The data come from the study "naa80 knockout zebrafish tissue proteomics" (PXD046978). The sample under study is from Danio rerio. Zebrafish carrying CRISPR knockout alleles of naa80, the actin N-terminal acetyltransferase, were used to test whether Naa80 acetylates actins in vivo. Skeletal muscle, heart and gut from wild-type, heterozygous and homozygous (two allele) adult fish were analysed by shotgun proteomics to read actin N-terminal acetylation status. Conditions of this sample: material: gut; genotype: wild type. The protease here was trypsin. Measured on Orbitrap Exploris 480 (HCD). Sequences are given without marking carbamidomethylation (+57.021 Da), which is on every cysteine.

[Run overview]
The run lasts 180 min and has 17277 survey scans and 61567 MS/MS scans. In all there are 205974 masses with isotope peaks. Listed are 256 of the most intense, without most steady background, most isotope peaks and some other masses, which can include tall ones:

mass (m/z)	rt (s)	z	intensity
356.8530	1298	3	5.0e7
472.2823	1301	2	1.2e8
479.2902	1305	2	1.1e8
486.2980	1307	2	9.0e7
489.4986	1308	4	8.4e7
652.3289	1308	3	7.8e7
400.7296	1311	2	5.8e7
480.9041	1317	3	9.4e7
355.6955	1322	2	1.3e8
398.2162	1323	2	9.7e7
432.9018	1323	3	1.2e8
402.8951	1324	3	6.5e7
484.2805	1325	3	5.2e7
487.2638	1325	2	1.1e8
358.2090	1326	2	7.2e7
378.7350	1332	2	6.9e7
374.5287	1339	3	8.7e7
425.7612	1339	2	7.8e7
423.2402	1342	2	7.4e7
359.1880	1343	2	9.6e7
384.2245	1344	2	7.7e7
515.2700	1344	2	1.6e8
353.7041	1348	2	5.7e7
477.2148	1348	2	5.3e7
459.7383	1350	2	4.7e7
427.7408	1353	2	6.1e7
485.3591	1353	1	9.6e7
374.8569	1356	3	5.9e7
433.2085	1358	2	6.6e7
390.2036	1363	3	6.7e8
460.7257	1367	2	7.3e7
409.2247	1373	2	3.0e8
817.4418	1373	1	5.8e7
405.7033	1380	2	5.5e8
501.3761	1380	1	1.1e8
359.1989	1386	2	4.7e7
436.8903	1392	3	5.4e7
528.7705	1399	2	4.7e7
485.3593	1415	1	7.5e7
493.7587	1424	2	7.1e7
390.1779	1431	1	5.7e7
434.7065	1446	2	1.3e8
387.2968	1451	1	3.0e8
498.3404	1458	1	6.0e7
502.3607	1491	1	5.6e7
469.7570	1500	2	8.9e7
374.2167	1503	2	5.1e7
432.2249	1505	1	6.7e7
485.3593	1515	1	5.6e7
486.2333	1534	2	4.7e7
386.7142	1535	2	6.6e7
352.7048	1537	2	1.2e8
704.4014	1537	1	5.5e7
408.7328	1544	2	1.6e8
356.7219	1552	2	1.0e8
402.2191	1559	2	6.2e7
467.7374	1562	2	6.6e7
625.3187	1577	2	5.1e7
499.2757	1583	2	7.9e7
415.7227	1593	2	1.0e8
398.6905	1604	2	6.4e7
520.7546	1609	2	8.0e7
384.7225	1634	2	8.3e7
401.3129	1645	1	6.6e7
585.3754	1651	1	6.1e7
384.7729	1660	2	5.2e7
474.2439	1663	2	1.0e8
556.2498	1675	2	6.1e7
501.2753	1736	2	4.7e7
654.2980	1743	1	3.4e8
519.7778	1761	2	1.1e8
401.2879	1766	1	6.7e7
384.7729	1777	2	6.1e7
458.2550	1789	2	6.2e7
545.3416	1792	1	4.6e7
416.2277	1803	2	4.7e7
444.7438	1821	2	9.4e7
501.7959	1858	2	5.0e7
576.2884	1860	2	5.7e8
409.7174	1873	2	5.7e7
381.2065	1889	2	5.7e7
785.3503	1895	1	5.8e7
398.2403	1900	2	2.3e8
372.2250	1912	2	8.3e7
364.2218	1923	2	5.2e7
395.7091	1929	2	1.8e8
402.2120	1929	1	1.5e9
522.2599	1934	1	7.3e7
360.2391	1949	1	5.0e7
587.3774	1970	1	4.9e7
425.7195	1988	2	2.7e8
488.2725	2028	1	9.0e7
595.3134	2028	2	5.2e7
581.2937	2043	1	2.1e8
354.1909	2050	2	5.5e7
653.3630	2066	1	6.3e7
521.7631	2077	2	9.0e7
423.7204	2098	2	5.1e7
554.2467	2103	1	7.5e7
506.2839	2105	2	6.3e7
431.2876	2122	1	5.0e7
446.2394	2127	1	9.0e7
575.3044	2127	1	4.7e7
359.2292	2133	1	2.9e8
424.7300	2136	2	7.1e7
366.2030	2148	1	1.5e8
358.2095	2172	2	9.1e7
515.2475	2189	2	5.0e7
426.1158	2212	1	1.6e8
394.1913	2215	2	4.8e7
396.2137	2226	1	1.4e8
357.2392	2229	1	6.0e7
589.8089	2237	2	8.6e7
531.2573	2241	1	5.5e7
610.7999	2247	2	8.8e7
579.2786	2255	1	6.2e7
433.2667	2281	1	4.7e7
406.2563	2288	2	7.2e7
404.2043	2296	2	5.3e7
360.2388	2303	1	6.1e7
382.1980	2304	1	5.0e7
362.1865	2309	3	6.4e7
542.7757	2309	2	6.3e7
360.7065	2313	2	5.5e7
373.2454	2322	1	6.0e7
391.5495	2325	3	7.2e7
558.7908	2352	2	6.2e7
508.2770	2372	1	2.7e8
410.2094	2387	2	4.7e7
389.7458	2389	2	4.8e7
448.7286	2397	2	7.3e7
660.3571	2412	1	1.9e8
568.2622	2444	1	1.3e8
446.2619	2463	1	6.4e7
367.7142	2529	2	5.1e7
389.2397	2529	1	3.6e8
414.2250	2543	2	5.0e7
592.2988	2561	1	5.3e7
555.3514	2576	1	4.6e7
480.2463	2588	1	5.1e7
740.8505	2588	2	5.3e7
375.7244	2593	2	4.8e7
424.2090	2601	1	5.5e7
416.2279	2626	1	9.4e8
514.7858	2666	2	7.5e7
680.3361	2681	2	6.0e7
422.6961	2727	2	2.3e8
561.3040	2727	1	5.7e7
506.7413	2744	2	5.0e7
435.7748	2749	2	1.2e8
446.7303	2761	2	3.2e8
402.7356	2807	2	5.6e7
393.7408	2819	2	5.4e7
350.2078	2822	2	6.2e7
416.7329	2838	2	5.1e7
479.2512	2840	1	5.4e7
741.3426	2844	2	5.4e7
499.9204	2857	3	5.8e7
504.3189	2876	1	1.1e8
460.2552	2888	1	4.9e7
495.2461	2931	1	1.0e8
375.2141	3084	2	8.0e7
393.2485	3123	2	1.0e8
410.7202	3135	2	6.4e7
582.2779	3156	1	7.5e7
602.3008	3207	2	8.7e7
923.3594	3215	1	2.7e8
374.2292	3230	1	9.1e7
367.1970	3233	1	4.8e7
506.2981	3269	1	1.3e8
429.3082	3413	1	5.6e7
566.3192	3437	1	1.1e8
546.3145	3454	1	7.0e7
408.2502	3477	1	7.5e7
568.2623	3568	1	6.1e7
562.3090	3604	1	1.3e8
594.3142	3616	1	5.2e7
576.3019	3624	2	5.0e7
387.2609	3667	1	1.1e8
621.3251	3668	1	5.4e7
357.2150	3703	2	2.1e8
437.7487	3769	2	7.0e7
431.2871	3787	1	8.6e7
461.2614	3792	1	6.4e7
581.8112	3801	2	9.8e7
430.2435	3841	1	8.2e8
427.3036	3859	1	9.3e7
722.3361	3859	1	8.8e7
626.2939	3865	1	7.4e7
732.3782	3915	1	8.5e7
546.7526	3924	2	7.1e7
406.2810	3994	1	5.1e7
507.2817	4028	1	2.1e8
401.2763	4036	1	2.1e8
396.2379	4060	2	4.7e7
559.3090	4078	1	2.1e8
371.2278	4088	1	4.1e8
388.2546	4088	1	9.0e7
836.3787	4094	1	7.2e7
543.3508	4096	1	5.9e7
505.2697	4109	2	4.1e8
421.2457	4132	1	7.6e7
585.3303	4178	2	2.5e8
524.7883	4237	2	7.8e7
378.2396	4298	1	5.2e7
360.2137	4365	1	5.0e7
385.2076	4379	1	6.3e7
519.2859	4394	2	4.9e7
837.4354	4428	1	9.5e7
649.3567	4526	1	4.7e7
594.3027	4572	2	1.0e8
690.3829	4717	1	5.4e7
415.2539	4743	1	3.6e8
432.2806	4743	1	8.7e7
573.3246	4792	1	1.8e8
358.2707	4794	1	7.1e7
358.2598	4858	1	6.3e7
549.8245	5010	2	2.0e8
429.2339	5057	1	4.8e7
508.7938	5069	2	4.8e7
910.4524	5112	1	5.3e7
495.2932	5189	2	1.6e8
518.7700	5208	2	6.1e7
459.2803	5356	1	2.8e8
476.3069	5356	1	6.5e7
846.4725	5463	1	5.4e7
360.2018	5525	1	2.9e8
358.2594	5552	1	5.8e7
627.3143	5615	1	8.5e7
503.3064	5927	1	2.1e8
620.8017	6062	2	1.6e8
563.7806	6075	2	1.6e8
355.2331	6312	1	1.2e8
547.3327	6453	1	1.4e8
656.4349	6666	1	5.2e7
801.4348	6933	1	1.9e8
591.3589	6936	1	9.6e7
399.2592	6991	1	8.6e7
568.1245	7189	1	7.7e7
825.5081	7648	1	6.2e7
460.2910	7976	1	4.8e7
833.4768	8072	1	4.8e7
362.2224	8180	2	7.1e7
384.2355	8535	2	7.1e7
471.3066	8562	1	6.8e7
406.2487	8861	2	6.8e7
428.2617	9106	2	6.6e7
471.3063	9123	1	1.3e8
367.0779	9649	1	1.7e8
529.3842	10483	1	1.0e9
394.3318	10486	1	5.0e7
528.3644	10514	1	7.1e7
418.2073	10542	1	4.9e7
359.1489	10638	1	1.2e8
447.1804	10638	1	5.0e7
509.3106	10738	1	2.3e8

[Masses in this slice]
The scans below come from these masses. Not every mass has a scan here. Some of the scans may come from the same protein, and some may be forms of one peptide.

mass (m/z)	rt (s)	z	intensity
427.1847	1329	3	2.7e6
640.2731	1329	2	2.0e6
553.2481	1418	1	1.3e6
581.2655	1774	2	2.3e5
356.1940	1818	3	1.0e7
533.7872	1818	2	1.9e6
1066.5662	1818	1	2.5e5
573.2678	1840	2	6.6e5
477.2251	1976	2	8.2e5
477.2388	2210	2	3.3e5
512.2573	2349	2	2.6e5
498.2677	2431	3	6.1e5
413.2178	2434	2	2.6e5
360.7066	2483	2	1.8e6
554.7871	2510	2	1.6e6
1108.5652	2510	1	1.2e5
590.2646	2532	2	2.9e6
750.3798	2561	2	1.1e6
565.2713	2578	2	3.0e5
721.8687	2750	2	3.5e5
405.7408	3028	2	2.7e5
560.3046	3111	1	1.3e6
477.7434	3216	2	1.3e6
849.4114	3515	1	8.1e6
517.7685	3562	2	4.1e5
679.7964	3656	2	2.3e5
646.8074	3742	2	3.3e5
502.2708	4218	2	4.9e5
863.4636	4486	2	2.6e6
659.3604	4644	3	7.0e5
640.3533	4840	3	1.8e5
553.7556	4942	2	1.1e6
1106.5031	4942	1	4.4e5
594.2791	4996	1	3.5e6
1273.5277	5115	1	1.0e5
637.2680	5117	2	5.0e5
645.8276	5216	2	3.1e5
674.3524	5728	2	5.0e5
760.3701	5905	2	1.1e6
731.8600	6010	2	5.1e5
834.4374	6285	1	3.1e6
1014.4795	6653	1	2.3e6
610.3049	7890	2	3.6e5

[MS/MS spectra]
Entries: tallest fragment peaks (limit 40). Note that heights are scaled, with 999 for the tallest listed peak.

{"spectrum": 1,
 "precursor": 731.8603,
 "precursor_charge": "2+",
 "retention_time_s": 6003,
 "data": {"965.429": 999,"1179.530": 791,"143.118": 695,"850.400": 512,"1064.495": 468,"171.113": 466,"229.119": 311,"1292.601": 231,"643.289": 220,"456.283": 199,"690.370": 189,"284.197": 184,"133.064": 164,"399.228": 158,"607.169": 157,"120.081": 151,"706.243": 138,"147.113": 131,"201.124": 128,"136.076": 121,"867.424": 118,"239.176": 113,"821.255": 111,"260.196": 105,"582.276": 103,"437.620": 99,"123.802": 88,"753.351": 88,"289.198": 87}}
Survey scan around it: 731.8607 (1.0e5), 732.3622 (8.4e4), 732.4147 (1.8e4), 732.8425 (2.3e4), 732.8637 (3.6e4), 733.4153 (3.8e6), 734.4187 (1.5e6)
Matched peaks: 143.118 = a2+, 147.113 = y1+, 171.113 = b2+, 201.124 = int. LD-CO, 229.119 = int. LD, 260.196 = y2+, 284.197 = b3+, 399.228 = b4+, 456.283 = y4-H2O+, 690.370 = y6+, 850.400 = y7+, 965.429 = y8+, 1064.495 = y9+, 1179.530 = y10+, 1292.601 = y11+
Peptide call: GLLDVDCSEDVIK
Match probability: 99%
Other possibilities: none in contention

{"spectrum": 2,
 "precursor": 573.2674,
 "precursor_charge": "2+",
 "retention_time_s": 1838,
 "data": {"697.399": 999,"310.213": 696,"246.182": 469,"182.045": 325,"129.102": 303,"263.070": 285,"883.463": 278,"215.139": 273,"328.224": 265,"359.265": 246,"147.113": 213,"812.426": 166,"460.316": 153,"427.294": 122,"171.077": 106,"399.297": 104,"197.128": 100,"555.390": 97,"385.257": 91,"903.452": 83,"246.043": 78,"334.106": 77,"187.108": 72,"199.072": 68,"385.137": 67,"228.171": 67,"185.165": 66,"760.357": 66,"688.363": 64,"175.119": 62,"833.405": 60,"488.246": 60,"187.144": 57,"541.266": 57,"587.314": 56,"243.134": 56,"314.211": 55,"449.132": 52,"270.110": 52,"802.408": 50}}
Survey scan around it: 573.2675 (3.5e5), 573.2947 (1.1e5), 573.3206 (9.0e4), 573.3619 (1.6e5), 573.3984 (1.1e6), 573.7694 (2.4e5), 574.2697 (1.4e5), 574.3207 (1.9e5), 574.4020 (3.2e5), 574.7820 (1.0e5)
Matched peaks: 175.119 = y1+, 199.072 = b2-CH4SO+, 263.070 = b2+, 270.110 = b3-CH4SO+, 334.106 = b3+, 385.137 = b4-CH4SO+, 385.257 = y3+, 449.132 = b4+, 541.266 = p-CH4SO++, 697.399 = y6+, 812.426 = y7+, 883.463 = y8+
Peptide call: DM[+15.9949]ADPNTPIR
Match probability: 99%
Other possibilities: none in contention

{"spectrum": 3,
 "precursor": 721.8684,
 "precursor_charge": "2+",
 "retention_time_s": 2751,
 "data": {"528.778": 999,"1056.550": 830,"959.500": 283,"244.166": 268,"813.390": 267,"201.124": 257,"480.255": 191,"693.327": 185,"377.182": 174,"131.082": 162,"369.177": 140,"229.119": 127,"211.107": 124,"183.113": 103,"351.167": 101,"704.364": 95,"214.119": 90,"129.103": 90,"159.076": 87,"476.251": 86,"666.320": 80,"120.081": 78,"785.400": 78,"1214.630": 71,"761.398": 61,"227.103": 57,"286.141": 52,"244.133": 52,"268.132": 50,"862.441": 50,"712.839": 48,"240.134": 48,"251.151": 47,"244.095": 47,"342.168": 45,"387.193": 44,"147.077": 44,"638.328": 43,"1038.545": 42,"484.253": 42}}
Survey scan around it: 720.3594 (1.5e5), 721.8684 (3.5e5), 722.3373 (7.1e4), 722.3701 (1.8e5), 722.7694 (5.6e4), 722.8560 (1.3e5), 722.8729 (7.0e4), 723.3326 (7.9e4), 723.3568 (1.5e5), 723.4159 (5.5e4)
Matched peaks: 120.081 = Imm-F, 129.103 = y1-H2O+, 131.082 = int. GT-CO, 159.076 = int. GT, 201.124 = a2+, 211.107 = b2-H2O+, 229.119 = b2+, 244.166 = y2+, 268.132 = b3-H2O+, 286.141 = b3+, 369.177 = b4-H2O+, 387.193 = b4+, 480.255 = y9++, 528.778 = y10++, 704.364 = y6+, 761.398 = y7+, 862.441 = y8+, 959.500 = y9+, 1038.545 = y10-H2O+, 1056.550 = y10+, 1214.630 = y12+
Peptide call: EVGTPPTGNQAFPK
Match probability: 99%
Other possibilities: none in contention

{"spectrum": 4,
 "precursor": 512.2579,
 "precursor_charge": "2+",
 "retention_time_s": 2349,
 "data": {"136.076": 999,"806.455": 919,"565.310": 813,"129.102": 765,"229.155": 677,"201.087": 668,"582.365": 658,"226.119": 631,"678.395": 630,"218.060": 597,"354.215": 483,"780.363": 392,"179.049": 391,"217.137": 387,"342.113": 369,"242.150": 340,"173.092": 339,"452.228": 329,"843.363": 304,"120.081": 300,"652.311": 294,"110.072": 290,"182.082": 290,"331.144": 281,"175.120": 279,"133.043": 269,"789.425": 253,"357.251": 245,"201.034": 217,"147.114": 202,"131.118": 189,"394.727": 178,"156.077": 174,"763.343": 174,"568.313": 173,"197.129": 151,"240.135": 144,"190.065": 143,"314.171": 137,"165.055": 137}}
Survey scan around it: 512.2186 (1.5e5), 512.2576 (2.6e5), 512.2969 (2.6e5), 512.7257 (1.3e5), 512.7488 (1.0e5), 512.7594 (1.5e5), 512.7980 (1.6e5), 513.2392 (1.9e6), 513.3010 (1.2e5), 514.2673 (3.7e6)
Matched peaks: 133.043 = Imm-C(cam), 136.076 = Imm-Y, 175.120 = y1+, 190.065 = a2+, 218.060 = b2+, 452.228 = y3+, 565.310 = y4+, 678.395 = y5+, 789.425 = y6-NH3+, 806.455 = y6+
Peptide call: GCQIINYR
Match probability: 99%
Other possibilities: none in contention

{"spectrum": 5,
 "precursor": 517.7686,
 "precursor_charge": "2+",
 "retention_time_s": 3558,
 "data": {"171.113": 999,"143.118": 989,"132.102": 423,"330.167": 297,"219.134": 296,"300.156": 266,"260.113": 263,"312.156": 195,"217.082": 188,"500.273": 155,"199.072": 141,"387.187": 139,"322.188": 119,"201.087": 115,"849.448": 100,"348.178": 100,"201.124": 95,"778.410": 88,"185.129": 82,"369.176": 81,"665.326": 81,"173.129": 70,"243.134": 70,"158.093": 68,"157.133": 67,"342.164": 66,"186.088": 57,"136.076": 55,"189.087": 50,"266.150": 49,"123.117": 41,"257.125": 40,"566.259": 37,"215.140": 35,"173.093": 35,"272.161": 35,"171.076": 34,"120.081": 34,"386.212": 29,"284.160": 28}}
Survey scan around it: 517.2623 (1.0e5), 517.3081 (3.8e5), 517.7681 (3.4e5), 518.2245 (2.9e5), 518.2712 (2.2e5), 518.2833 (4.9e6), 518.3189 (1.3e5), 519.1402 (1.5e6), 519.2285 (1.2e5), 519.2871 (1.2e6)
Matched peaks: 120.081 = Imm-F, 158.093 = a2+, 186.088 = b2+, 257.125 = b3+, 322.188 = y2+, 566.259 = y4+, 665.326 = y5+, 778.410 = y6+, 849.448 = y7+
Peptide call: NAALVEDFR
Match probability: 85%
Other possibilities: none in contention

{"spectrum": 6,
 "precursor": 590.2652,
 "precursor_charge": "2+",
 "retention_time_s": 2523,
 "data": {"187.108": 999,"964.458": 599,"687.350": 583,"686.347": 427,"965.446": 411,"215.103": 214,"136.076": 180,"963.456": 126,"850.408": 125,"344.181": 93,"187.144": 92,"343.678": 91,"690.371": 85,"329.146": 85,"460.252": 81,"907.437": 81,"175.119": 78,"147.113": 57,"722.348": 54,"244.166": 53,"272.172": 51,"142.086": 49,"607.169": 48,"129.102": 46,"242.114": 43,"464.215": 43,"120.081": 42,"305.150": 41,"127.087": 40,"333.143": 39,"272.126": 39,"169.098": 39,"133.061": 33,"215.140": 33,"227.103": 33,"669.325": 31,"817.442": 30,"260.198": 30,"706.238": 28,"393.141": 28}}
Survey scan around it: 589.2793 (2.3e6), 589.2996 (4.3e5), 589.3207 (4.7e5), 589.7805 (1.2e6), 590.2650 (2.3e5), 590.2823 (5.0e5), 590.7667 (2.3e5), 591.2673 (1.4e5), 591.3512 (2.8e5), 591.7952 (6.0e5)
Against scan 1, the neutral mass is about 283.19 Da lighter. Shared peaks include that scan's y1+, y2+, y6+ and y7+.
Matched peaks: 129.102 = y1-H2O+, 147.113 = y1+, 187.108 = a2+, 215.103 = b2+, 260.198 = y2+, 690.371 = y6+, 706.238 = b6+, 850.408 = y7+
Peptide call: DVDCSEDVIK
Match probability: 90%
Other possibilities: none in contention

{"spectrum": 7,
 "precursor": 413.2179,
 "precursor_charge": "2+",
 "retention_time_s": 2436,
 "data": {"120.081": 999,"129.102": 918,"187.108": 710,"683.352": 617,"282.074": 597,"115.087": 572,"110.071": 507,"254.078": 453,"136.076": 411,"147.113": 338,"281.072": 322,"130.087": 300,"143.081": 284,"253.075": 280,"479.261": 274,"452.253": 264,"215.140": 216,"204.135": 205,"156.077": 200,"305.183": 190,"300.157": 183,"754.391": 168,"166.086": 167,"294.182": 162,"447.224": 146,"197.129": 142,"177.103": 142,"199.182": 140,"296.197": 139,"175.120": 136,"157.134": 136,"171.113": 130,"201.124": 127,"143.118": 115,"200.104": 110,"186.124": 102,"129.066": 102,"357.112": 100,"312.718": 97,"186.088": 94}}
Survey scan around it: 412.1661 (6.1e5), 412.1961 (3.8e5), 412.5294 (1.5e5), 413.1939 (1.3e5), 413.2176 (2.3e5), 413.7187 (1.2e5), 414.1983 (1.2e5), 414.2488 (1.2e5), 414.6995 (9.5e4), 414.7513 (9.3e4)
Matched peaks: 115.087 = a2+, 120.081 = Imm-F, 129.102 = y1-H2O+, 130.087 = y1-NH3+, 143.081 = b2+, 147.113 = y1+, 200.104 = b3+, 294.182 = y2+, 479.261 = y4+, 683.352 = y6+, 754.391 = y7+
Peptide call: AAGFGQFK
Match probability: 99%
Other possibilities: none in contention

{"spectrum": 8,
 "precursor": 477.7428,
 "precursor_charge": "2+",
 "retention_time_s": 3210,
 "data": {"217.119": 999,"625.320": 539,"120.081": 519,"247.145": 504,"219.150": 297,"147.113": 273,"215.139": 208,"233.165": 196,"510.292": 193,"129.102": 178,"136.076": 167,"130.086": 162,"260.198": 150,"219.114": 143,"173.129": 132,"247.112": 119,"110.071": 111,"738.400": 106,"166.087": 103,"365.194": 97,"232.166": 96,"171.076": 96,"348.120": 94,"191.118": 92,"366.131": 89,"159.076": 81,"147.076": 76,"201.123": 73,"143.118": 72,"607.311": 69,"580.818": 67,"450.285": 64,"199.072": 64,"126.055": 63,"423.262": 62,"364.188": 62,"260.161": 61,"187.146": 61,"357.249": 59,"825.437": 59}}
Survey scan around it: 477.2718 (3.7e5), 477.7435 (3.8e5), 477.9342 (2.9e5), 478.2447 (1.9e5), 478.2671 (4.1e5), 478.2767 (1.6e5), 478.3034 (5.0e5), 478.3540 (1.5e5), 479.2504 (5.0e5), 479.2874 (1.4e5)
Matched peaks: 129.102 = y1-H2O+, 130.086 = y1-NH3+, 136.076 = Imm-Y, 147.113 = y1+, 199.072 = b2-H2O+, 260.198 = y2+, 348.120 = int. DSY-H2O, 364.188 = int. SYI, 366.131 = int. DSY, 423.262 = y3+, 510.292 = y4+, 607.311 = y5-H2O+, 625.320 = y5+, 738.400 = y6+, 825.437 = y7+
Peptide call: ESIDSYIK
Match probability: 99%
Other possibilities: none in contention

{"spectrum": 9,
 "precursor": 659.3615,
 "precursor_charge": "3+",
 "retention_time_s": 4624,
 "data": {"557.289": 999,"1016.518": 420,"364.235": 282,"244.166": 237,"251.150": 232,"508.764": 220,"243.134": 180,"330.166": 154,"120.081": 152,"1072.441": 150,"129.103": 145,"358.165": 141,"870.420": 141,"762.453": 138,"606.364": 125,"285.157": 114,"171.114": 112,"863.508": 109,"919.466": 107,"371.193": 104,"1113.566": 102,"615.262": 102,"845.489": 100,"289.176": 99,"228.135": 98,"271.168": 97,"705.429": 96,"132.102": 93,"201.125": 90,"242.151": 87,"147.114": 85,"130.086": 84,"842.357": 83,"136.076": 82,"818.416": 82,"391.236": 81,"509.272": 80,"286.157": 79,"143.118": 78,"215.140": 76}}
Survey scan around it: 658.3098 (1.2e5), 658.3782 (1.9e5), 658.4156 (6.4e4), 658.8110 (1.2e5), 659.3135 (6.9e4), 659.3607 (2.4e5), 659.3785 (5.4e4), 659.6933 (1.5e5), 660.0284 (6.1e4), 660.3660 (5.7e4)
Matched peaks: 120.081 = Imm-F, 129.103 = y1-H2O+, 130.086 = y1-NH3+, 147.114 = y1+, 215.140 = int. IE-CO, 243.134 = int. IE, 244.166 = y2+, 251.150 = b2+, 364.235 = b3+, 391.236 = y3+, 508.764 = y9++, 557.289 = y10++, 606.364 = b5+, 705.429 = b6+, 762.453 = b7+, 818.416 = y7+, 845.489 = b8-H2O+, 863.508 = b8+, 919.466 = y8+, 1016.518 = y9+, 1113.566 = y10+
Peptide call: LHIIEVGTPPTGNQQFPK
Match probability: 99%
Other possibilities: none in contention

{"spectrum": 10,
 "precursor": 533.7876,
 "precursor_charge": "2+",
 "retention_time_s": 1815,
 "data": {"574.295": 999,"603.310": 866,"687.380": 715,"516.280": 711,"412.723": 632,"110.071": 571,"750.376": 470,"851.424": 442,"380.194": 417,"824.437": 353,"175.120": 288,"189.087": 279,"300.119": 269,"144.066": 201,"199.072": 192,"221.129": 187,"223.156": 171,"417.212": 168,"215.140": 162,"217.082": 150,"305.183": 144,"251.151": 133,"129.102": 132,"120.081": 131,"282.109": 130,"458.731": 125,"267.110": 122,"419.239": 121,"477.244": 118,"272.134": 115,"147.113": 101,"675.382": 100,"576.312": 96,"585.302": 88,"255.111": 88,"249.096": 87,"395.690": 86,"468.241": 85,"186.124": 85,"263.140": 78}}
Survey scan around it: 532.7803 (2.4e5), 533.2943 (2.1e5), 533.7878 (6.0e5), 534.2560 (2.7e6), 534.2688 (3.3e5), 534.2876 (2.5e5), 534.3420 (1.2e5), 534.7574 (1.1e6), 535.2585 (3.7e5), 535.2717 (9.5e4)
Matched peaks: 110.071 = Imm-H, 175.120 = y1+, 215.140 = a2+, 223.156 = int. HI-CO, 249.096 = int. EH-H2O, 251.151 = int. HI, 267.110 = int. EH, 272.134 = y2-H2O+, 380.194 = b3+, 412.723 = y7++, 468.241 = y8-H2O++, 477.244 = y8++, 574.295 = y5+, 687.380 = y6+, 824.437 = y7+
Peptide call: IEHIGNLDR
Match probability: 99%
Other possibilities: none in contention

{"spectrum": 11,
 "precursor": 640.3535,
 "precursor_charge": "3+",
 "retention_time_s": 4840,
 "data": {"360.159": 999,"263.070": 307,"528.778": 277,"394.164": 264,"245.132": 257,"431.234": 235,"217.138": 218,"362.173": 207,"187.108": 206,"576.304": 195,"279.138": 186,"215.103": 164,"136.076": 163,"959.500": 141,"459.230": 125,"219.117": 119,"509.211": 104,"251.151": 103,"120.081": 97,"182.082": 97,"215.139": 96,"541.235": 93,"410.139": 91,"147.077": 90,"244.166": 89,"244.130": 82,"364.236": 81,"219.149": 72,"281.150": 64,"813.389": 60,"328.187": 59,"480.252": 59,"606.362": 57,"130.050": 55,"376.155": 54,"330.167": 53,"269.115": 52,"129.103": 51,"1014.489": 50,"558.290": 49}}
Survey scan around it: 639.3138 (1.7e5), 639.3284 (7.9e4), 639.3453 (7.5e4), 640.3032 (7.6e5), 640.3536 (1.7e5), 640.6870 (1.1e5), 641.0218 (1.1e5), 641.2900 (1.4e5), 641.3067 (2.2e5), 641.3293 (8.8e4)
Compared with scan 3, this peptide measures about 476.32 Da heavier. Recurring here: scan 3's y2+, y9+, y9++ and y10++.
Matched peaks: 120.081 = Imm-F, 129.103 = y1-H2O+, 244.166 = y2+, 251.151 = b2+, 364.236 = b3+, 480.252 = y9++, 528.778 = y10++, 606.362 = b5+, 959.500 = y9+
Peptide call: LHIIEVGTPPTGNQAFPK
Match probability: 90%
Other possibilities: none in contention

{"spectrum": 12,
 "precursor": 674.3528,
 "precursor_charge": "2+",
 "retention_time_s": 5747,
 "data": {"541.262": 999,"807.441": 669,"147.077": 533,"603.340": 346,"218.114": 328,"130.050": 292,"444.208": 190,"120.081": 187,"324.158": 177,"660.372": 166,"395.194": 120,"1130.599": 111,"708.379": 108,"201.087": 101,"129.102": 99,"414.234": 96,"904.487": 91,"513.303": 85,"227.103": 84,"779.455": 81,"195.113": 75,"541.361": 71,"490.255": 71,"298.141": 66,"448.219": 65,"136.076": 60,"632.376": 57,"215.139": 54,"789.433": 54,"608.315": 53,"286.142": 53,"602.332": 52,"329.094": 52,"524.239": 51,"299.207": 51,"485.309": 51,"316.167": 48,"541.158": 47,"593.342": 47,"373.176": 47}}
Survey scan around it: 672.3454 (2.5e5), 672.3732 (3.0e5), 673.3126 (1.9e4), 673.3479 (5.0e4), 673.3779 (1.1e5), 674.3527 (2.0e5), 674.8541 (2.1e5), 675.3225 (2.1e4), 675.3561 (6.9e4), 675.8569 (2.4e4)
Matched peaks: 120.081 = Imm-F, 130.050 = y1-NH3+, 147.077 = y1+, 195.113 = int. PP, 201.087 = y2-NH3+, 218.114 = y2+, 227.103 = int. PE, 286.142 = int. AVD, 298.141 = int. PEA, 299.207 = b3+, 324.158 = int. PPE, 395.194 = int. PPEA, 414.234 = b4+, 444.208 = y4+, 485.309 = a5+, 513.303 = b5+, 524.239 = y5-NH3+, 541.262 = y5+, 632.376 = a6+, 660.372 = b6+, 789.433 = b7-H2O+, 807.441 = b7+, 904.487 = b8+, 1130.599 = b10+
Peptide call: KAVDVFFPPEAQ
Match probability: 99%
Other possibilities: none in contention

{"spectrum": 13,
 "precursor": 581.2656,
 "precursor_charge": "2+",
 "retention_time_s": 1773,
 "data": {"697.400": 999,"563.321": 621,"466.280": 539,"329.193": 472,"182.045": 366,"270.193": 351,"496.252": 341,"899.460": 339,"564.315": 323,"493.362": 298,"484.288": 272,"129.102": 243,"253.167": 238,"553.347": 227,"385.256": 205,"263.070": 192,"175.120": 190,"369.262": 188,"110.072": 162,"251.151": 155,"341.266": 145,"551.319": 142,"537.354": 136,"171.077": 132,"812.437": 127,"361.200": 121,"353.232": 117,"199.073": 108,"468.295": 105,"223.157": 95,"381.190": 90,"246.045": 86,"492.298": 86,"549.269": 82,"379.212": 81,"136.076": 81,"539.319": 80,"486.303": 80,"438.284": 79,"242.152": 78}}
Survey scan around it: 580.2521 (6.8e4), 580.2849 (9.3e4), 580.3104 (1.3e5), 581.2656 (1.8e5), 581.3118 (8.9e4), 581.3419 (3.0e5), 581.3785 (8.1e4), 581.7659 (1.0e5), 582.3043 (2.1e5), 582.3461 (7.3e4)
Matched peaks: 175.120 = y1+, 199.073 = b2-CH4SO+, 263.070 = b2+, 270.193 = y2-H2O+, 385.256 = y3+, 468.295 = y4-H2O+, 486.303 = y4+, 549.269 = p-CH4SO++, 697.400 = y6+, 812.437 = y7+, 899.460 = y8+
Peptide call: DM[+15.9949]SDPNTPIR
Match probability: 99%
Other possibilities: none in contention

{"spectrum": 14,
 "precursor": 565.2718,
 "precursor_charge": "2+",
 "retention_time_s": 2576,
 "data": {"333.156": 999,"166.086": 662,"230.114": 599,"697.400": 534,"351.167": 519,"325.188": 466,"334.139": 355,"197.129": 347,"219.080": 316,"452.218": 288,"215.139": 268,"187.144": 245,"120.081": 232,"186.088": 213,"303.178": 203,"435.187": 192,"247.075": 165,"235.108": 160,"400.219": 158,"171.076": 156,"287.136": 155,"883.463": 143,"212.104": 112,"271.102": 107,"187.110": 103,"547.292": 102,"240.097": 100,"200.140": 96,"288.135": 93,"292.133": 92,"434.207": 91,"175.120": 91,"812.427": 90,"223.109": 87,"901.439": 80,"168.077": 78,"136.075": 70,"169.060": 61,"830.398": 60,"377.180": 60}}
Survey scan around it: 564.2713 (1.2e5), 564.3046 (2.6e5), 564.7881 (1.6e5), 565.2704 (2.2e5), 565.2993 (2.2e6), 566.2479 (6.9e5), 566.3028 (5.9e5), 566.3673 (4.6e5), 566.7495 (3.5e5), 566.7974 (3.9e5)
Relative to scan 2, the neutral mass is about 15.99 Da lighter. Recurring here: scan 2's y1+, y6+, y7+ and y8+. Shifted by that mass: scan 2's b2+ to 247.075.
Matched peaks: 175.120 = y1+, 219.080 = a2+, 247.075 = b2+, 697.400 = y6+, 812.427 = y7+, 883.463 = y8+
Peptide call: DMADPNTPIR
Match probability: 75%
Other possibilities: none in contention

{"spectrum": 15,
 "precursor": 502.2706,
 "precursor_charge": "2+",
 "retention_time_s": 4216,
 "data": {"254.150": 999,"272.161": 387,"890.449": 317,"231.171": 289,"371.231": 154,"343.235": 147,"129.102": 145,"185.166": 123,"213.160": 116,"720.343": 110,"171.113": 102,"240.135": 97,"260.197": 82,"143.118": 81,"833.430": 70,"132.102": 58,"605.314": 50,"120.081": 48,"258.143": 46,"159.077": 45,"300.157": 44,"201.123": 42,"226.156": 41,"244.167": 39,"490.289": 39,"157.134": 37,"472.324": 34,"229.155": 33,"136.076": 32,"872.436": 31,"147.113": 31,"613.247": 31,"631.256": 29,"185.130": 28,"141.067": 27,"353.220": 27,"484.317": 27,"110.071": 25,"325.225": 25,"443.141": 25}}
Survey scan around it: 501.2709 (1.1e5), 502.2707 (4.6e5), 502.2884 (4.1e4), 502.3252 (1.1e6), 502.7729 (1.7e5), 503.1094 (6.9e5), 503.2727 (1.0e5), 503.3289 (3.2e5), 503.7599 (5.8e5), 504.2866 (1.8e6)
Matched peaks: 132.102 = y1+, 143.118 = a2+, 171.113 = b2+, 260.197 = y2+, 371.231 = y3-H2O+, 490.289 = y4+, 605.314 = y5+, 720.343 = y6+, 833.430 = y7+, 872.436 = b8+, 890.449 = y8+
Peptide call: IGLDDTEKL
Match probability: 99%
Other possibilities: none in contention

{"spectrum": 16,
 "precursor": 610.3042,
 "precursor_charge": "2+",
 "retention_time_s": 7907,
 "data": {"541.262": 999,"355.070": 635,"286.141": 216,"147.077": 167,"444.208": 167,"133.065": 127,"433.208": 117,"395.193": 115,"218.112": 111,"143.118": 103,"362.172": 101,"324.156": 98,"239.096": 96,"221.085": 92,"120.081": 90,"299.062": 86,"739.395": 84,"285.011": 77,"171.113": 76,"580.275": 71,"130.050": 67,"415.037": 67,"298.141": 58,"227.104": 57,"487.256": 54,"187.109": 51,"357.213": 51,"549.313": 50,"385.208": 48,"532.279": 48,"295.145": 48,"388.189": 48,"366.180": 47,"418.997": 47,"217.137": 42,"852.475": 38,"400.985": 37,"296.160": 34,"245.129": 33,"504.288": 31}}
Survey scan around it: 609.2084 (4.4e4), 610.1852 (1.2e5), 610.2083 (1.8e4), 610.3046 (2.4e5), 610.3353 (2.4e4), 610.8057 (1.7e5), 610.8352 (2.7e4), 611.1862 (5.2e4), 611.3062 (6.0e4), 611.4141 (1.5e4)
Against scan 12, the neutral mass is about 128.10 Da lighter. The peaks in common include scan 12's y1+, y2+, y4+ and y5+. Shifted by that mass: scan 12's b3+ to 171.113 (b2+ here), b4+ to 286.141 (b3+ here), b5+ to 385.208 (b4+ here), b6+ to 532.279 (b5+ here).
Matched peaks: 120.081 = Imm-F, 130.050 = y1-NH3+, 143.118 = a2+, 147.077 = y1+, 171.113 = b2+, 218.112 = y2+, 227.104 = int. PE, 245.129 = int. FP, 286.141 = b3+, 295.145 = int. FF, 298.141 = int. PEA, 324.156 = int. PPE, 357.213 = a4+, 362.172 = int. DVF, 385.208 = b4+, 395.193 = int. PPEA, 444.208 = y4+, 532.279 = b5+, 541.262 = y5+
Peptide call: AVDVFFPPEAQ
Match probability: 99%
Other possibilities: none in contention

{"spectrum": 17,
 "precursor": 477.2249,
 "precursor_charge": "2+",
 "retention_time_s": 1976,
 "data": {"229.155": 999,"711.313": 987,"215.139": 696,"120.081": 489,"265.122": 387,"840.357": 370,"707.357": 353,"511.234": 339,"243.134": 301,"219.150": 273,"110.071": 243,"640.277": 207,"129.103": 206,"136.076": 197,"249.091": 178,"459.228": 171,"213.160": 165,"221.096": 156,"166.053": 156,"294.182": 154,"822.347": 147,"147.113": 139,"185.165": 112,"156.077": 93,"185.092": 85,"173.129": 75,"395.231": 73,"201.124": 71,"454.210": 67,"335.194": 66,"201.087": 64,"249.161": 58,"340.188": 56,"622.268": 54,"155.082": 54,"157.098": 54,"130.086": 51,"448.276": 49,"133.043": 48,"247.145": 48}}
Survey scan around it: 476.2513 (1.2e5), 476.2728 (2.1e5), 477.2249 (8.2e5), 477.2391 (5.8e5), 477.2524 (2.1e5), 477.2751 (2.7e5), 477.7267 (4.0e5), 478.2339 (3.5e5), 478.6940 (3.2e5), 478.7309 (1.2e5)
Matched peaks: 120.081 = Imm-F, 129.103 = y1-H2O+, 130.086 = y1-NH3+, 133.043 = Imm-C(cam), 147.113 = y1+, 201.087 = int. EA, 215.139 = a2+, 243.134 = b2+, 294.182 = y2+, 454.210 = y3+, 511.234 = y4+, 622.268 = y5-H2O+, 640.277 = y5+, 711.313 = y6+, 822.347 = y7-H2O+, 840.357 = y7+
Peptide call: LEAEGCFK
Match probability: 99%
Other possibilities: none in contention

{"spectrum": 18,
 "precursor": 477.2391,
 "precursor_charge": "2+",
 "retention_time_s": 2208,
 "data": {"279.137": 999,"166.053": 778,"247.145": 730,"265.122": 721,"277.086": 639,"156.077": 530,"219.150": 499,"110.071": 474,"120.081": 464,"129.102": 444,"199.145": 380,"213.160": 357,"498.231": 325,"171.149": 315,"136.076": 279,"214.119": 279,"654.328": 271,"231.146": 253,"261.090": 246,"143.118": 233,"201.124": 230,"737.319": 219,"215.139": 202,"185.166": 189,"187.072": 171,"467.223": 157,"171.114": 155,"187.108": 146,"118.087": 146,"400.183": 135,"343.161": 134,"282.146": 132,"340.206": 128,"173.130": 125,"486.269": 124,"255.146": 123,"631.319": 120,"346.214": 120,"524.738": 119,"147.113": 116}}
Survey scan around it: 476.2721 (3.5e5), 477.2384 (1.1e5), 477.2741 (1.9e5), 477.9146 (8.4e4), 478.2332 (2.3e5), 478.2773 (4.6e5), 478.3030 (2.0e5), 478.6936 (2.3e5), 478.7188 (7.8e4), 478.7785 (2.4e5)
Matched peaks: 110.071 = Imm-H, 156.077 = y1+, 187.072 = b2+, 255.146 = y2+, 282.146 = b3-H2O+, 498.231 = y4+, 654.328 = y6+
Peptide call: EGLGVNEVH
Match probability: 99%
Other possibilities: none in contention

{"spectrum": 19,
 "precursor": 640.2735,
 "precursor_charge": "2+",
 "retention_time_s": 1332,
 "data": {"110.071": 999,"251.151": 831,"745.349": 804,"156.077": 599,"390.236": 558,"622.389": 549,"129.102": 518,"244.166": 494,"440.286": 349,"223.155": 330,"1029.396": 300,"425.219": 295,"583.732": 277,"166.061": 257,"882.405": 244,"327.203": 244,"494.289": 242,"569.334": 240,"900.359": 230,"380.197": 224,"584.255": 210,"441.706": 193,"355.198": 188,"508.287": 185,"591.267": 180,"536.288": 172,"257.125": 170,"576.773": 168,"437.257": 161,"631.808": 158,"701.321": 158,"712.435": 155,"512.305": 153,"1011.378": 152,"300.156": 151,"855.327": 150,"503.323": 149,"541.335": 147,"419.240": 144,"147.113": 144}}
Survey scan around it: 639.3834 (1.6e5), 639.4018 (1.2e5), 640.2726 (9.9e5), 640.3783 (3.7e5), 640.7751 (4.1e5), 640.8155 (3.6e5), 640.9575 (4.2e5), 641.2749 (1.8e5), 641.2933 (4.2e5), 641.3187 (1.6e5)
Matched peaks: 110.071 = Imm-H, 156.077 = y1+, 223.155 = a2+, 251.151 = b2+, 257.125 = y2+, 380.197 = b3+, 425.219 = y4+, 583.732 = y10++, 855.327 = b7+, 900.359 = y8+, 1011.378 = y9-H2O+, 1029.396 = y9+
Peptide call: IHEGCEEPATH
Match probability: 99%
Other possibilities: none in contention

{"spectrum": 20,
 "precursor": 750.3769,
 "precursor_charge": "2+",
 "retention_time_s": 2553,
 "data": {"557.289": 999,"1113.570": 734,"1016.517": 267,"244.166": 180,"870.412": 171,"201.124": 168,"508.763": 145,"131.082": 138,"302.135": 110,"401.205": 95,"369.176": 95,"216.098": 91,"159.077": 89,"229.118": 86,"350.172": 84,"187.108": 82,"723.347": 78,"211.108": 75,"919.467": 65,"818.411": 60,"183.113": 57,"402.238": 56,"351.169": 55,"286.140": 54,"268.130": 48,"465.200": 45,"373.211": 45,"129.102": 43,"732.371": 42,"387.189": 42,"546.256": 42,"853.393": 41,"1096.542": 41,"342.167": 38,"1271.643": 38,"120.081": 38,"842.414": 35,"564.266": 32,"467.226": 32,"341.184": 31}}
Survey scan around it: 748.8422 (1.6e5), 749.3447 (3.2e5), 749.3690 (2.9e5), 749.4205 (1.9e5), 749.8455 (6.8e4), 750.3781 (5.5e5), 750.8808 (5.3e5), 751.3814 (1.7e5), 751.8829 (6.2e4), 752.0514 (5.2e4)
Relative to scan 9, the neutral mass is about 476.32 Da lighter. Recurring here: that scan's y2+, y7+, y8+, y9+, y9++, y10+ and y10++. Moved by the same mass: scan 9's b8+ to 387.189 (b4+ here).
Matched peaks: 120.081 = Imm-F, 129.102 = y1-H2O+, 131.082 = int. GT-CO, 159.077 = int. GT, 201.124 = a2+, 211.108 = b2-H2O+, 229.118 = b2+, 244.166 = y2+, 268.130 = b3-H2O+, 286.140 = b3+, 369.176 = b4-H2O+, 387.189 = b4+, 401.205 = y7-NH3++, 467.226 = int. PPTGN, 508.763 = y9++, 557.289 = y10++, 818.411 = y7+, 919.467 = y8+, 1016.517 = y9+, 1096.542 = y10-NH3+, 1113.570 = y10+, 1271.643 = y12+
Peptide call: EVGTPPTGNQQFPK
Match probability: 99%
Other possibilities: none in contention

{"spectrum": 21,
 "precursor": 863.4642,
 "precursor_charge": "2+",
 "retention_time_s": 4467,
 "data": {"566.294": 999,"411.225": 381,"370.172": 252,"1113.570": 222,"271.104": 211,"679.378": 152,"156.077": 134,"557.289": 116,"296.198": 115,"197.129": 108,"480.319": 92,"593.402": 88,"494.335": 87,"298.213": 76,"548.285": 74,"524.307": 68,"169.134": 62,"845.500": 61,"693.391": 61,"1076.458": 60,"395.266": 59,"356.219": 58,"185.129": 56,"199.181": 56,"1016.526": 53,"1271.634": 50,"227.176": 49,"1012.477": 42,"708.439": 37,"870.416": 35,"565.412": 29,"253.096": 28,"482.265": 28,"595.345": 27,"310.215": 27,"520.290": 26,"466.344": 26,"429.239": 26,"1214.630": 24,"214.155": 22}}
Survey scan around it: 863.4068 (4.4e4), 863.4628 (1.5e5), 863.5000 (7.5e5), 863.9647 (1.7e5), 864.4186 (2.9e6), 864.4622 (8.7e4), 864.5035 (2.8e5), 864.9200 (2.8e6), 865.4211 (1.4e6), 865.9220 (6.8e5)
Compared with scan 20, the neutral mass is about 226.17 Da heavier. Shared peaks include that scan's y9+, y10+, y10++ and y12+.
Matched peaks: 199.181 = a2+, 227.176 = b2+, 356.219 = b3+, 548.285 = y10-H2O++, 557.289 = y10++, 595.345 = b6-H2O+, 1016.526 = y9+, 1113.570 = y10+, 1271.634 = y12+
Peptide call: IIEVGTPPTGNQQFPK
Match probability: 90%
Other possibilities: none in contention

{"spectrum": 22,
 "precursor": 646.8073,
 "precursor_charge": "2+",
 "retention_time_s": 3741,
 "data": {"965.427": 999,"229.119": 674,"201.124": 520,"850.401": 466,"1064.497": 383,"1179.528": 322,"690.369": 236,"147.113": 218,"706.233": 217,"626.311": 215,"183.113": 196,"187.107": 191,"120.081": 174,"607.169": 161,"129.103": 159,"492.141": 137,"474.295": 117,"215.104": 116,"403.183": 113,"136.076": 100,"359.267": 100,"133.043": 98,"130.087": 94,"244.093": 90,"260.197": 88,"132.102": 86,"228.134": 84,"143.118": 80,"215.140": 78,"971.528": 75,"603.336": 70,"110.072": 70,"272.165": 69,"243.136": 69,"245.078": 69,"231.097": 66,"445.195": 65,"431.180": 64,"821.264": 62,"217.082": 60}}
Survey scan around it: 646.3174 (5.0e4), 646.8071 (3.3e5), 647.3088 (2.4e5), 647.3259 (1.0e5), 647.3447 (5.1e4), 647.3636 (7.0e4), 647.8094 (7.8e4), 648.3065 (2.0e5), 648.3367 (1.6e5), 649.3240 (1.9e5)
Compared with scan 6, this peptide measures about 113.08 Da heavier. Shared peaks include scan 6's y1+, y2+, y6+ and y7+.
Matched peaks: 129.103 = y1-H2O+, 130.087 = y1-NH3+, 133.043 = Imm-C(cam), 147.113 = y1+, 187.107 = int. DV-CO, 201.124 = a2+, 215.104 = int. DV, 217.082 = int. SE, 229.119 = b2+, 245.078 = int. ED, 260.197 = y2+, 359.267 = y3+, 431.180 = int. SEDV, 474.295 = y4+, 492.141 = int. DCSE, 603.336 = y5+, 690.369 = y6+, 850.401 = y7+, 965.427 = y8+, 1064.497 = y9+, 1179.528 = y10+
Peptide call: LDVDCSEDVIK
Match probability: 99%
Other possibilities: none in contention

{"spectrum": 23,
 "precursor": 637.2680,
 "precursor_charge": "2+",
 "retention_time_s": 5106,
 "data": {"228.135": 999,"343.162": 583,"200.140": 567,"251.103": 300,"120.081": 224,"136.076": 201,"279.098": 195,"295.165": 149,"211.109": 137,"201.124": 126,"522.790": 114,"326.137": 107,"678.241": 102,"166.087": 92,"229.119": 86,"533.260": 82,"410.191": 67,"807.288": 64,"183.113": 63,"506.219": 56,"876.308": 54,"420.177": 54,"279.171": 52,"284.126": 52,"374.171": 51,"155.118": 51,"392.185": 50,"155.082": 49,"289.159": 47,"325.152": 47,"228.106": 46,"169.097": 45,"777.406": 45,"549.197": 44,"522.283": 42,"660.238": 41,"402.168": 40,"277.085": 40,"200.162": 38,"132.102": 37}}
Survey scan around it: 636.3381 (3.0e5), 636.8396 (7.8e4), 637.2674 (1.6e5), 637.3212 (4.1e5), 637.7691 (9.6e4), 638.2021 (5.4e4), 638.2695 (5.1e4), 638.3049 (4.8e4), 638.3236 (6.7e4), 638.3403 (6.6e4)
Matched peaks: 120.081 = Imm-F, 166.087 = y1+, 277.085 = b2+, 279.171 = y2+, 549.197 = b5+, 678.241 = b6+, 807.288 = b7+, 876.308 = b8-H2O+
Peptide call: M[+15.9949]EGNTEESTLF
Match probability: 90%
Other possibilities: none in contention

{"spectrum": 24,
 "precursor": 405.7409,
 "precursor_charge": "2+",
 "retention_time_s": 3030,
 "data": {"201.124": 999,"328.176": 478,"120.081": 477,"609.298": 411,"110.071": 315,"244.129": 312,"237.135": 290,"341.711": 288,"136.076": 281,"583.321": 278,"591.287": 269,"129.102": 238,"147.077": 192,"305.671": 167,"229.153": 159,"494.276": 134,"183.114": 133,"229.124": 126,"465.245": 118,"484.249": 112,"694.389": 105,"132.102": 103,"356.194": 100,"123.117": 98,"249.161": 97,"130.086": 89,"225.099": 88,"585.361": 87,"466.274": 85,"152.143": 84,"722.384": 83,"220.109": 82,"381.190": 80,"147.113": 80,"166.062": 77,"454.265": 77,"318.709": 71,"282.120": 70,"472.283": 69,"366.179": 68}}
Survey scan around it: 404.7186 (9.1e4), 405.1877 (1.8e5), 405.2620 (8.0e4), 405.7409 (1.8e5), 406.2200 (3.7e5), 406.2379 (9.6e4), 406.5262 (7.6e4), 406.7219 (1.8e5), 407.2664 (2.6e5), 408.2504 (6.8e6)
Matched peaks: 132.102 = y1+, 229.153 = y2+, 341.711 = y6++, 454.265 = y4-H2O+, 472.283 = y4+, 585.361 = y5+
Peptide call: AGPLKDPL
Match probability: 90%
Other possibilities: none in contention

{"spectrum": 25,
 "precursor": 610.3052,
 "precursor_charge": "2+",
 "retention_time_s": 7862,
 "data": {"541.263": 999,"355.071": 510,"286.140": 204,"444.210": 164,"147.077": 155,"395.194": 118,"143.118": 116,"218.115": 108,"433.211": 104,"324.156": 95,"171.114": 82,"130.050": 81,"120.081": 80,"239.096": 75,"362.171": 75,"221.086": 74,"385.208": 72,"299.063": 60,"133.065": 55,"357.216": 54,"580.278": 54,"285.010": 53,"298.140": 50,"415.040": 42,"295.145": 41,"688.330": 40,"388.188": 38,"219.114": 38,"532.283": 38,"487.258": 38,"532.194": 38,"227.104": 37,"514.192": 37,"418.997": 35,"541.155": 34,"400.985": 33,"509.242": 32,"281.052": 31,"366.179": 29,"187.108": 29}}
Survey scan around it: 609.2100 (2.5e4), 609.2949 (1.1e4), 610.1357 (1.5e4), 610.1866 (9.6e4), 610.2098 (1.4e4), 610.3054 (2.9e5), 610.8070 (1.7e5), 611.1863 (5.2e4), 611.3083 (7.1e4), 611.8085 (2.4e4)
Same precursor as scan 16. Recurring here: scan 16's b2+, b3+, b4+, b5+, y1+, y2+, y4+ and y5+.
Matched peaks: 120.081 = Imm-F, 130.050 = y1-NH3+, 143.118 = a2+, 147.077 = y1+, 171.114 = b2+, 218.115 = y2+, 227.104 = int. PE, 286.140 = b3+, 295.145 = int. FF, 298.140 = int. PEA, 324.156 = int. PPE, 357.216 = a4+, 362.171 = int. DVF, 385.208 = b4+, 395.194 = int. PPEA, 444.210 = y4+, 509.242 = int. DVFF, 532.283 = b5+, 541.263 = y5+, 688.330 = y6+
Peptide call: AVDVFFPPEAQ
Match probability: 99%
Other possibilities: none in contention

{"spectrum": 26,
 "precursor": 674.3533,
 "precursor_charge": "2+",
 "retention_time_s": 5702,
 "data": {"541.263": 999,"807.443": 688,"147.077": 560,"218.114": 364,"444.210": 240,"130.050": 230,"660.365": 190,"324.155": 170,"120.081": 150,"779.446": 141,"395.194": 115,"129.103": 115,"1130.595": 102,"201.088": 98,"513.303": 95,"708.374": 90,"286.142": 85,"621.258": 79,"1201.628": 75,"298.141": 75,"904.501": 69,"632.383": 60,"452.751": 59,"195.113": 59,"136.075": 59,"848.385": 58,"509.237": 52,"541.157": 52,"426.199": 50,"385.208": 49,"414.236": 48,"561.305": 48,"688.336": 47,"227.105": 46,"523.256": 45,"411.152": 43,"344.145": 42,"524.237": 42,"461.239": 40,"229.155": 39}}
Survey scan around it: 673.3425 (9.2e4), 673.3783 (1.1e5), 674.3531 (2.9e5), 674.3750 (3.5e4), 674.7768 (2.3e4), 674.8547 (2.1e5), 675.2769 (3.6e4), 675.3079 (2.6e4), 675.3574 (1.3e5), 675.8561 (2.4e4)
Same precursor as scan 12. Shared peaks include that scan's b5+, b7+, b8+, b10+, y1+, y2+, y4+ and y5+.
Matched peaks: 120.081 = Imm-F, 130.050 = y1-NH3+, 147.077 = y1+, 195.113 = int. PP, 201.088 = y2-NH3+, 218.114 = y2+, 227.105 = int. PE, 286.142 = int. AVD, 298.141 = int. PEA, 324.155 = int. PPE, 385.208 = int. AVDV, 395.194 = int. PPEA, 414.236 = b4+, 426.199 = y4-H2O+, 444.210 = y4+, 452.751 = b8++, 461.239 = int. VDVF, 509.237 = int. DVFF, 513.303 = b5+, 523.256 = y5-H2O+, 524.237 = y5-NH3+, 541.263 = y5+, 688.336 = y6+, 779.446 = a7+, 807.443 = b7+, 904.501 = b8+, 1130.595 = b10+, 1201.628 = b11+
Peptide call: KAVDVFFPPEAQ
Match probability: 99%
Other possibilities: none in contention

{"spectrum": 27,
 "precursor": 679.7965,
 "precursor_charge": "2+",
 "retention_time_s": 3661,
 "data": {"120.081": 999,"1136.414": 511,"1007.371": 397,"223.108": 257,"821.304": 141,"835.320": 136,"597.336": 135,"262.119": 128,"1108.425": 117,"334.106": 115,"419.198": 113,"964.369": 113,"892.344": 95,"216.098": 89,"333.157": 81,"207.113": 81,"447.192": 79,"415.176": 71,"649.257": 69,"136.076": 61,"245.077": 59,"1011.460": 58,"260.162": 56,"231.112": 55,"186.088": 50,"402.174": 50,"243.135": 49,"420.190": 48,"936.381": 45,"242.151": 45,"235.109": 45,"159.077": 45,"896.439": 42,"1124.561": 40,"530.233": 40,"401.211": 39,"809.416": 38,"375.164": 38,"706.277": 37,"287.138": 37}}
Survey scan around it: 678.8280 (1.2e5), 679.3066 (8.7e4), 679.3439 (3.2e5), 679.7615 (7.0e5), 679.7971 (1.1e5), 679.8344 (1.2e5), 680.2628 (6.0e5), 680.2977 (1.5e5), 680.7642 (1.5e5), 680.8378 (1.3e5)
Matched peaks: nothing assigned
Peptide call: unknown

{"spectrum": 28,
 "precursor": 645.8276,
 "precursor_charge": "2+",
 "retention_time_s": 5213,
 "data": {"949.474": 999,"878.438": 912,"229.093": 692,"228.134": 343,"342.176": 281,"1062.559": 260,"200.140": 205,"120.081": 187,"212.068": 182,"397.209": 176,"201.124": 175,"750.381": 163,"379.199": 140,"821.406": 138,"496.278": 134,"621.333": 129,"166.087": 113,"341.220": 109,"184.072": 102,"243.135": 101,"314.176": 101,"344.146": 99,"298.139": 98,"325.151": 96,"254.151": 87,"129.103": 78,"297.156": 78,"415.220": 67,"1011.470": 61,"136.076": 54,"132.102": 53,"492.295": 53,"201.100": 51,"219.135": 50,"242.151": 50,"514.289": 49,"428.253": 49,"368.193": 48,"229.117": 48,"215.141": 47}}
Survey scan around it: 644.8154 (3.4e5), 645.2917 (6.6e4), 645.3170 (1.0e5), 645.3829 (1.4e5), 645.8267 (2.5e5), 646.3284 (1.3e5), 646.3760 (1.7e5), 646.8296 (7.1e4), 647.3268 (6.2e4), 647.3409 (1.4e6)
Matched peaks: 120.081 = Imm-F, 200.140 = int. NL-CO, 201.100 = a2+, 212.068 = b2-NH3+, 215.141 = int. EL-CO, 228.134 = int. NL, 229.093 = b2+, 242.151 = int. LAG, 243.135 = int. EL, 325.151 = b3-NH3+, 342.176 = b3+, 492.295 = y4+, 621.333 = y5+, 750.381 = y6+, 821.406 = y7+, 878.438 = y8+, 949.474 = y9+, 1062.559 = y10+
Peptide call: NNLAGAEELFGR
Match probability: 99%
Other possibilities: none in contention

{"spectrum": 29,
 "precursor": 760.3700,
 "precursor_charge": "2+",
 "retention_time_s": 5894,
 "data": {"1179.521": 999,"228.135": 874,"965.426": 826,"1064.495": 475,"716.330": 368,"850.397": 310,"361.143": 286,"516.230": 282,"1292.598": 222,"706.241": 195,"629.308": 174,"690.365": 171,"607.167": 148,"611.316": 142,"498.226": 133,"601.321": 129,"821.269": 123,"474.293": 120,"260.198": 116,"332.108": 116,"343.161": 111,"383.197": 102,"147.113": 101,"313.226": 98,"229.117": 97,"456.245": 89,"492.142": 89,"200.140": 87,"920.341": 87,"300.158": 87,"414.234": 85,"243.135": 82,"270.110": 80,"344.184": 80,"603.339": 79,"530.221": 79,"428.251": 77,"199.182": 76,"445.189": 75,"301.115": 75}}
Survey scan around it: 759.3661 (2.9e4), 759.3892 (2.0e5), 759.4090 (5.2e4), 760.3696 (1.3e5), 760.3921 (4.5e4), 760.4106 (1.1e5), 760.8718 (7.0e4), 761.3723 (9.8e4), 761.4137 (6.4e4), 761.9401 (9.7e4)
Against scan 1, the neutral mass is about 57.02 Da heavier. Recurring here: scan 1's y1+, y2+, y6+, y7+, y8+, y9+, y10+ and y11+. Shifted by that mass: scan 1's b2+ to 228.135 (b3+ here), b4+ to 456.245 (b5+ here).
Matched peaks: 147.113 = y1+, 200.140 = a3+, 228.135 = b3+, 229.117 = int. LD, 260.198 = y2+, 332.108 = int. SED, 428.251 = a5+, 456.245 = b5+, 474.293 = y4+, 492.142 = int. DCSE, 603.339 = y5+, 690.365 = y6+, 850.397 = y7+, 965.426 = y8+, 1064.495 = y9+, 1179.521 = y10+, 1292.598 = y11+
Peptide call: GGLLDVDCSEDVIK
Match probability: 99%
Other possibilities: none in contention

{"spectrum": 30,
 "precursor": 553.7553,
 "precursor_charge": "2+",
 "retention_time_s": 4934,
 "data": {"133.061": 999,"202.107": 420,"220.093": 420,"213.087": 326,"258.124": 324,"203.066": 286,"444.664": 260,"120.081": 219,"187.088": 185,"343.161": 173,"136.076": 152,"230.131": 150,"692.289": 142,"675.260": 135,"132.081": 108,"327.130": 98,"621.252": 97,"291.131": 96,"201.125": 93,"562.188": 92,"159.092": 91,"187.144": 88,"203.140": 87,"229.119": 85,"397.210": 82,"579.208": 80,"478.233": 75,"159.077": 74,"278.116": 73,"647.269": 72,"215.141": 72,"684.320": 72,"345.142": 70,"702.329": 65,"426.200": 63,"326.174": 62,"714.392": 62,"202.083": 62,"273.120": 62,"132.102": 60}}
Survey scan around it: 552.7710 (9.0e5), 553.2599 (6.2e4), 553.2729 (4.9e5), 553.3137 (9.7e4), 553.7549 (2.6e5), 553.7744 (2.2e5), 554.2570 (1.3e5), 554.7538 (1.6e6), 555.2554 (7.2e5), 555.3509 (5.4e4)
Matched peaks: 136.076 = Imm-Y, 201.125 = a2+, 203.140 = y2+, 229.119 = b2+, 343.161 = b3+, 397.210 = y4-H2O+, 621.252 = b5+, 675.260 = b6-NH3+, 692.289 = b6+
Peptide call: LDNYDAPDIA
Match probability: 99%
Other possibilities: none in contention

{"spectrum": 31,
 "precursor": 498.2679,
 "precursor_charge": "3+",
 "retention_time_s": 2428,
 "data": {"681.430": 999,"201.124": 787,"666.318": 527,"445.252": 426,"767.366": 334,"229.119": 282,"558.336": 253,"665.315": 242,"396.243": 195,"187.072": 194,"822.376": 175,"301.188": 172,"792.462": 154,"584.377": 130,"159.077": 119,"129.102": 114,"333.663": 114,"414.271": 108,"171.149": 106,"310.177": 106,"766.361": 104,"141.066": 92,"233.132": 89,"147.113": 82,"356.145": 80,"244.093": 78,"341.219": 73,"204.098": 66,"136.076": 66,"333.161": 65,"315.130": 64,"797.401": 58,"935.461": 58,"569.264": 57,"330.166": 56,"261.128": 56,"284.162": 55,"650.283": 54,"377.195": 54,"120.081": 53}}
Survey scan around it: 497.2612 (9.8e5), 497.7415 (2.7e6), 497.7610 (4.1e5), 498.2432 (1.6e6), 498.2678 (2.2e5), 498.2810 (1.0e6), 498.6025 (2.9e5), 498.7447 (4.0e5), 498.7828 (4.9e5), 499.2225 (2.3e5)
Matched peaks: 445.252 = y4+, 558.336 = y5+, 822.376 = b9+, 935.461 = b10+
Peptide call: TAPHDATAGIIGVNR
Match probability: 60%
Other possibilities: none in contention

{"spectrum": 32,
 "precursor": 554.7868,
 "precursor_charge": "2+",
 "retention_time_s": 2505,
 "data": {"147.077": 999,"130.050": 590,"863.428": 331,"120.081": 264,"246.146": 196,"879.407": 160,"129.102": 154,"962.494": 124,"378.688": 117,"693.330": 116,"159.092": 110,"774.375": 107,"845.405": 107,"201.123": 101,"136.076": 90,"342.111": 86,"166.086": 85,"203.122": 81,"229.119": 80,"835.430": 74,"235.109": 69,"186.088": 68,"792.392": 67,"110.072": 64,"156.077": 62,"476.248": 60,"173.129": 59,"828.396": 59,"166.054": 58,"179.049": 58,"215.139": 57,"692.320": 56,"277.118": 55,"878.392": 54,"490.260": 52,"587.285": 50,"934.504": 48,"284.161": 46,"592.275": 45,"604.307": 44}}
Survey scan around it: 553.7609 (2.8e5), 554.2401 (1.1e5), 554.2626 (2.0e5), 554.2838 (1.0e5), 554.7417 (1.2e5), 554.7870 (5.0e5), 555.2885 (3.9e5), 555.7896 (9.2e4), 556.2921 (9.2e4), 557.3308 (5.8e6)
Matched peaks: 120.081 = Imm-F, 130.050 = y1-NH3+, 147.077 = y1+, 229.119 = y2-NH3+, 246.146 = y2+, 490.260 = b4+, 587.285 = b5-NH3+, 604.307 = b5+, 774.375 = b7-H2O+, 792.392 = b7+, 835.430 = a8+, 845.405 = b8-H2O+, 863.428 = b8+, 934.504 = a9+, 962.494 = b9+
Peptide call: KFDVNTSAVQ
Match probability: 99%
Other possibilities: none in contention

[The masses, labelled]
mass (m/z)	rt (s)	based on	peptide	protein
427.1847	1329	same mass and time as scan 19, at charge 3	IHEGCEEPATH	cltca
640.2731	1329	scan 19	IHEGCEEPATH	cltca
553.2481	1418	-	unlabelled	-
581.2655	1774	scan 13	DM[+15.9949]SDPNTPIR	a variant or close relative of cltca
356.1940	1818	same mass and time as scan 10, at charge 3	IEHIGNLDR	cltca
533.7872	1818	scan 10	IEHIGNLDR	cltca
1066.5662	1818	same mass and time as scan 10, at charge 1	IEHIGNLDR	cltca
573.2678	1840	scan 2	DM[+15.9949]ADPNTPIR	cltca
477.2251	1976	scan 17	LEAEGCFK	fads2
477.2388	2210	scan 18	EGLGVNEVH	myo6a
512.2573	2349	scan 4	GCQIINYR	cltca
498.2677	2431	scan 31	TAPHDATAGIIGVNR (uncertain)	cltca, if the peptide is right
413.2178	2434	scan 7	AAGFGQFK	cltca
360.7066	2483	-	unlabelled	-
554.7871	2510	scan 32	KFDVNTSAVQ	cltca
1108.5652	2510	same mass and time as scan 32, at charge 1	KFDVNTSAVQ	cltca
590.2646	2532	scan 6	DVDCSEDVIK	cltca
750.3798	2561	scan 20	EVGTPPTGNQQFPK	cltca
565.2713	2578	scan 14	DMADPNTPIR (uncertain)	cltca, if the peptide is right
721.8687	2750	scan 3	EVGTPPTGNQAFPK	a variant or close relative of cltca
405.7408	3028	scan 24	AGPLKDPL	myo6a
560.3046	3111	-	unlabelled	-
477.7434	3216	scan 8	ESIDSYIK	cltca
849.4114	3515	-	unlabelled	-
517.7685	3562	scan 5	NAALVEDFR	fads2
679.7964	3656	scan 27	unlabelled	-
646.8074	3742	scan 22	LDVDCSEDVIK	cltca
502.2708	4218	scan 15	IGLDDTEKL	myo6a
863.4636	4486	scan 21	IIEVGTPPTGNQQFPK	cltca
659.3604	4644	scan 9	LHIIEVGTPPTGNQQFPK	cltca
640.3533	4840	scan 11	LHIIEVGTPPTGNQAFPK	a variant or close relative of cltca
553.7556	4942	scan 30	LDNYDAPDIA	cltca
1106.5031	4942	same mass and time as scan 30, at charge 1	LDNYDAPDIA	cltca
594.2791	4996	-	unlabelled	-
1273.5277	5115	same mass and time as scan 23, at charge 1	M[+15.9949]EGNTEESTLF	cltca
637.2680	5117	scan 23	M[+15.9949]EGNTEESTLF	cltca
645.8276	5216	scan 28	NNLAGAEELFGR	cltca
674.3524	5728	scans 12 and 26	KAVDVFFPPEAQ	cltca
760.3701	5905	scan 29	GGLLDVDCSEDVIK	cltca
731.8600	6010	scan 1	GLLDVDCSEDVIK	cltca
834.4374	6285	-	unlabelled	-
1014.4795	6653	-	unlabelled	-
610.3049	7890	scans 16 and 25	AVDVFFPPEAQ	cltca

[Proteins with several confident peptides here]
- Scans 1, 2, 3, 4, 6, 7, 8, 9, 10, 11, 12, 13, 16, 19, 20, 21, 22, 23, 25, 26, 28, 29, 30 and 32: 22 peptides of Clathrin heavy chain (cltca, A0A286YAZ4) or of its close relatives. Scans 14 and 31 may belong here too.
- Scans 5 and 17: 2 peptides of Acyl-CoA 6-desaturase (fads2, Q9DEX7). These scans cover residues 106-114 and 120-127 of its 444 residues.
- Scans 15, 18 and 24: 3 peptides of Unconventional myosin-VI (myo6a, A0A8M9PH95). These scans cover residues 303-310, 327-335 and 499-507 of its 1288 residues.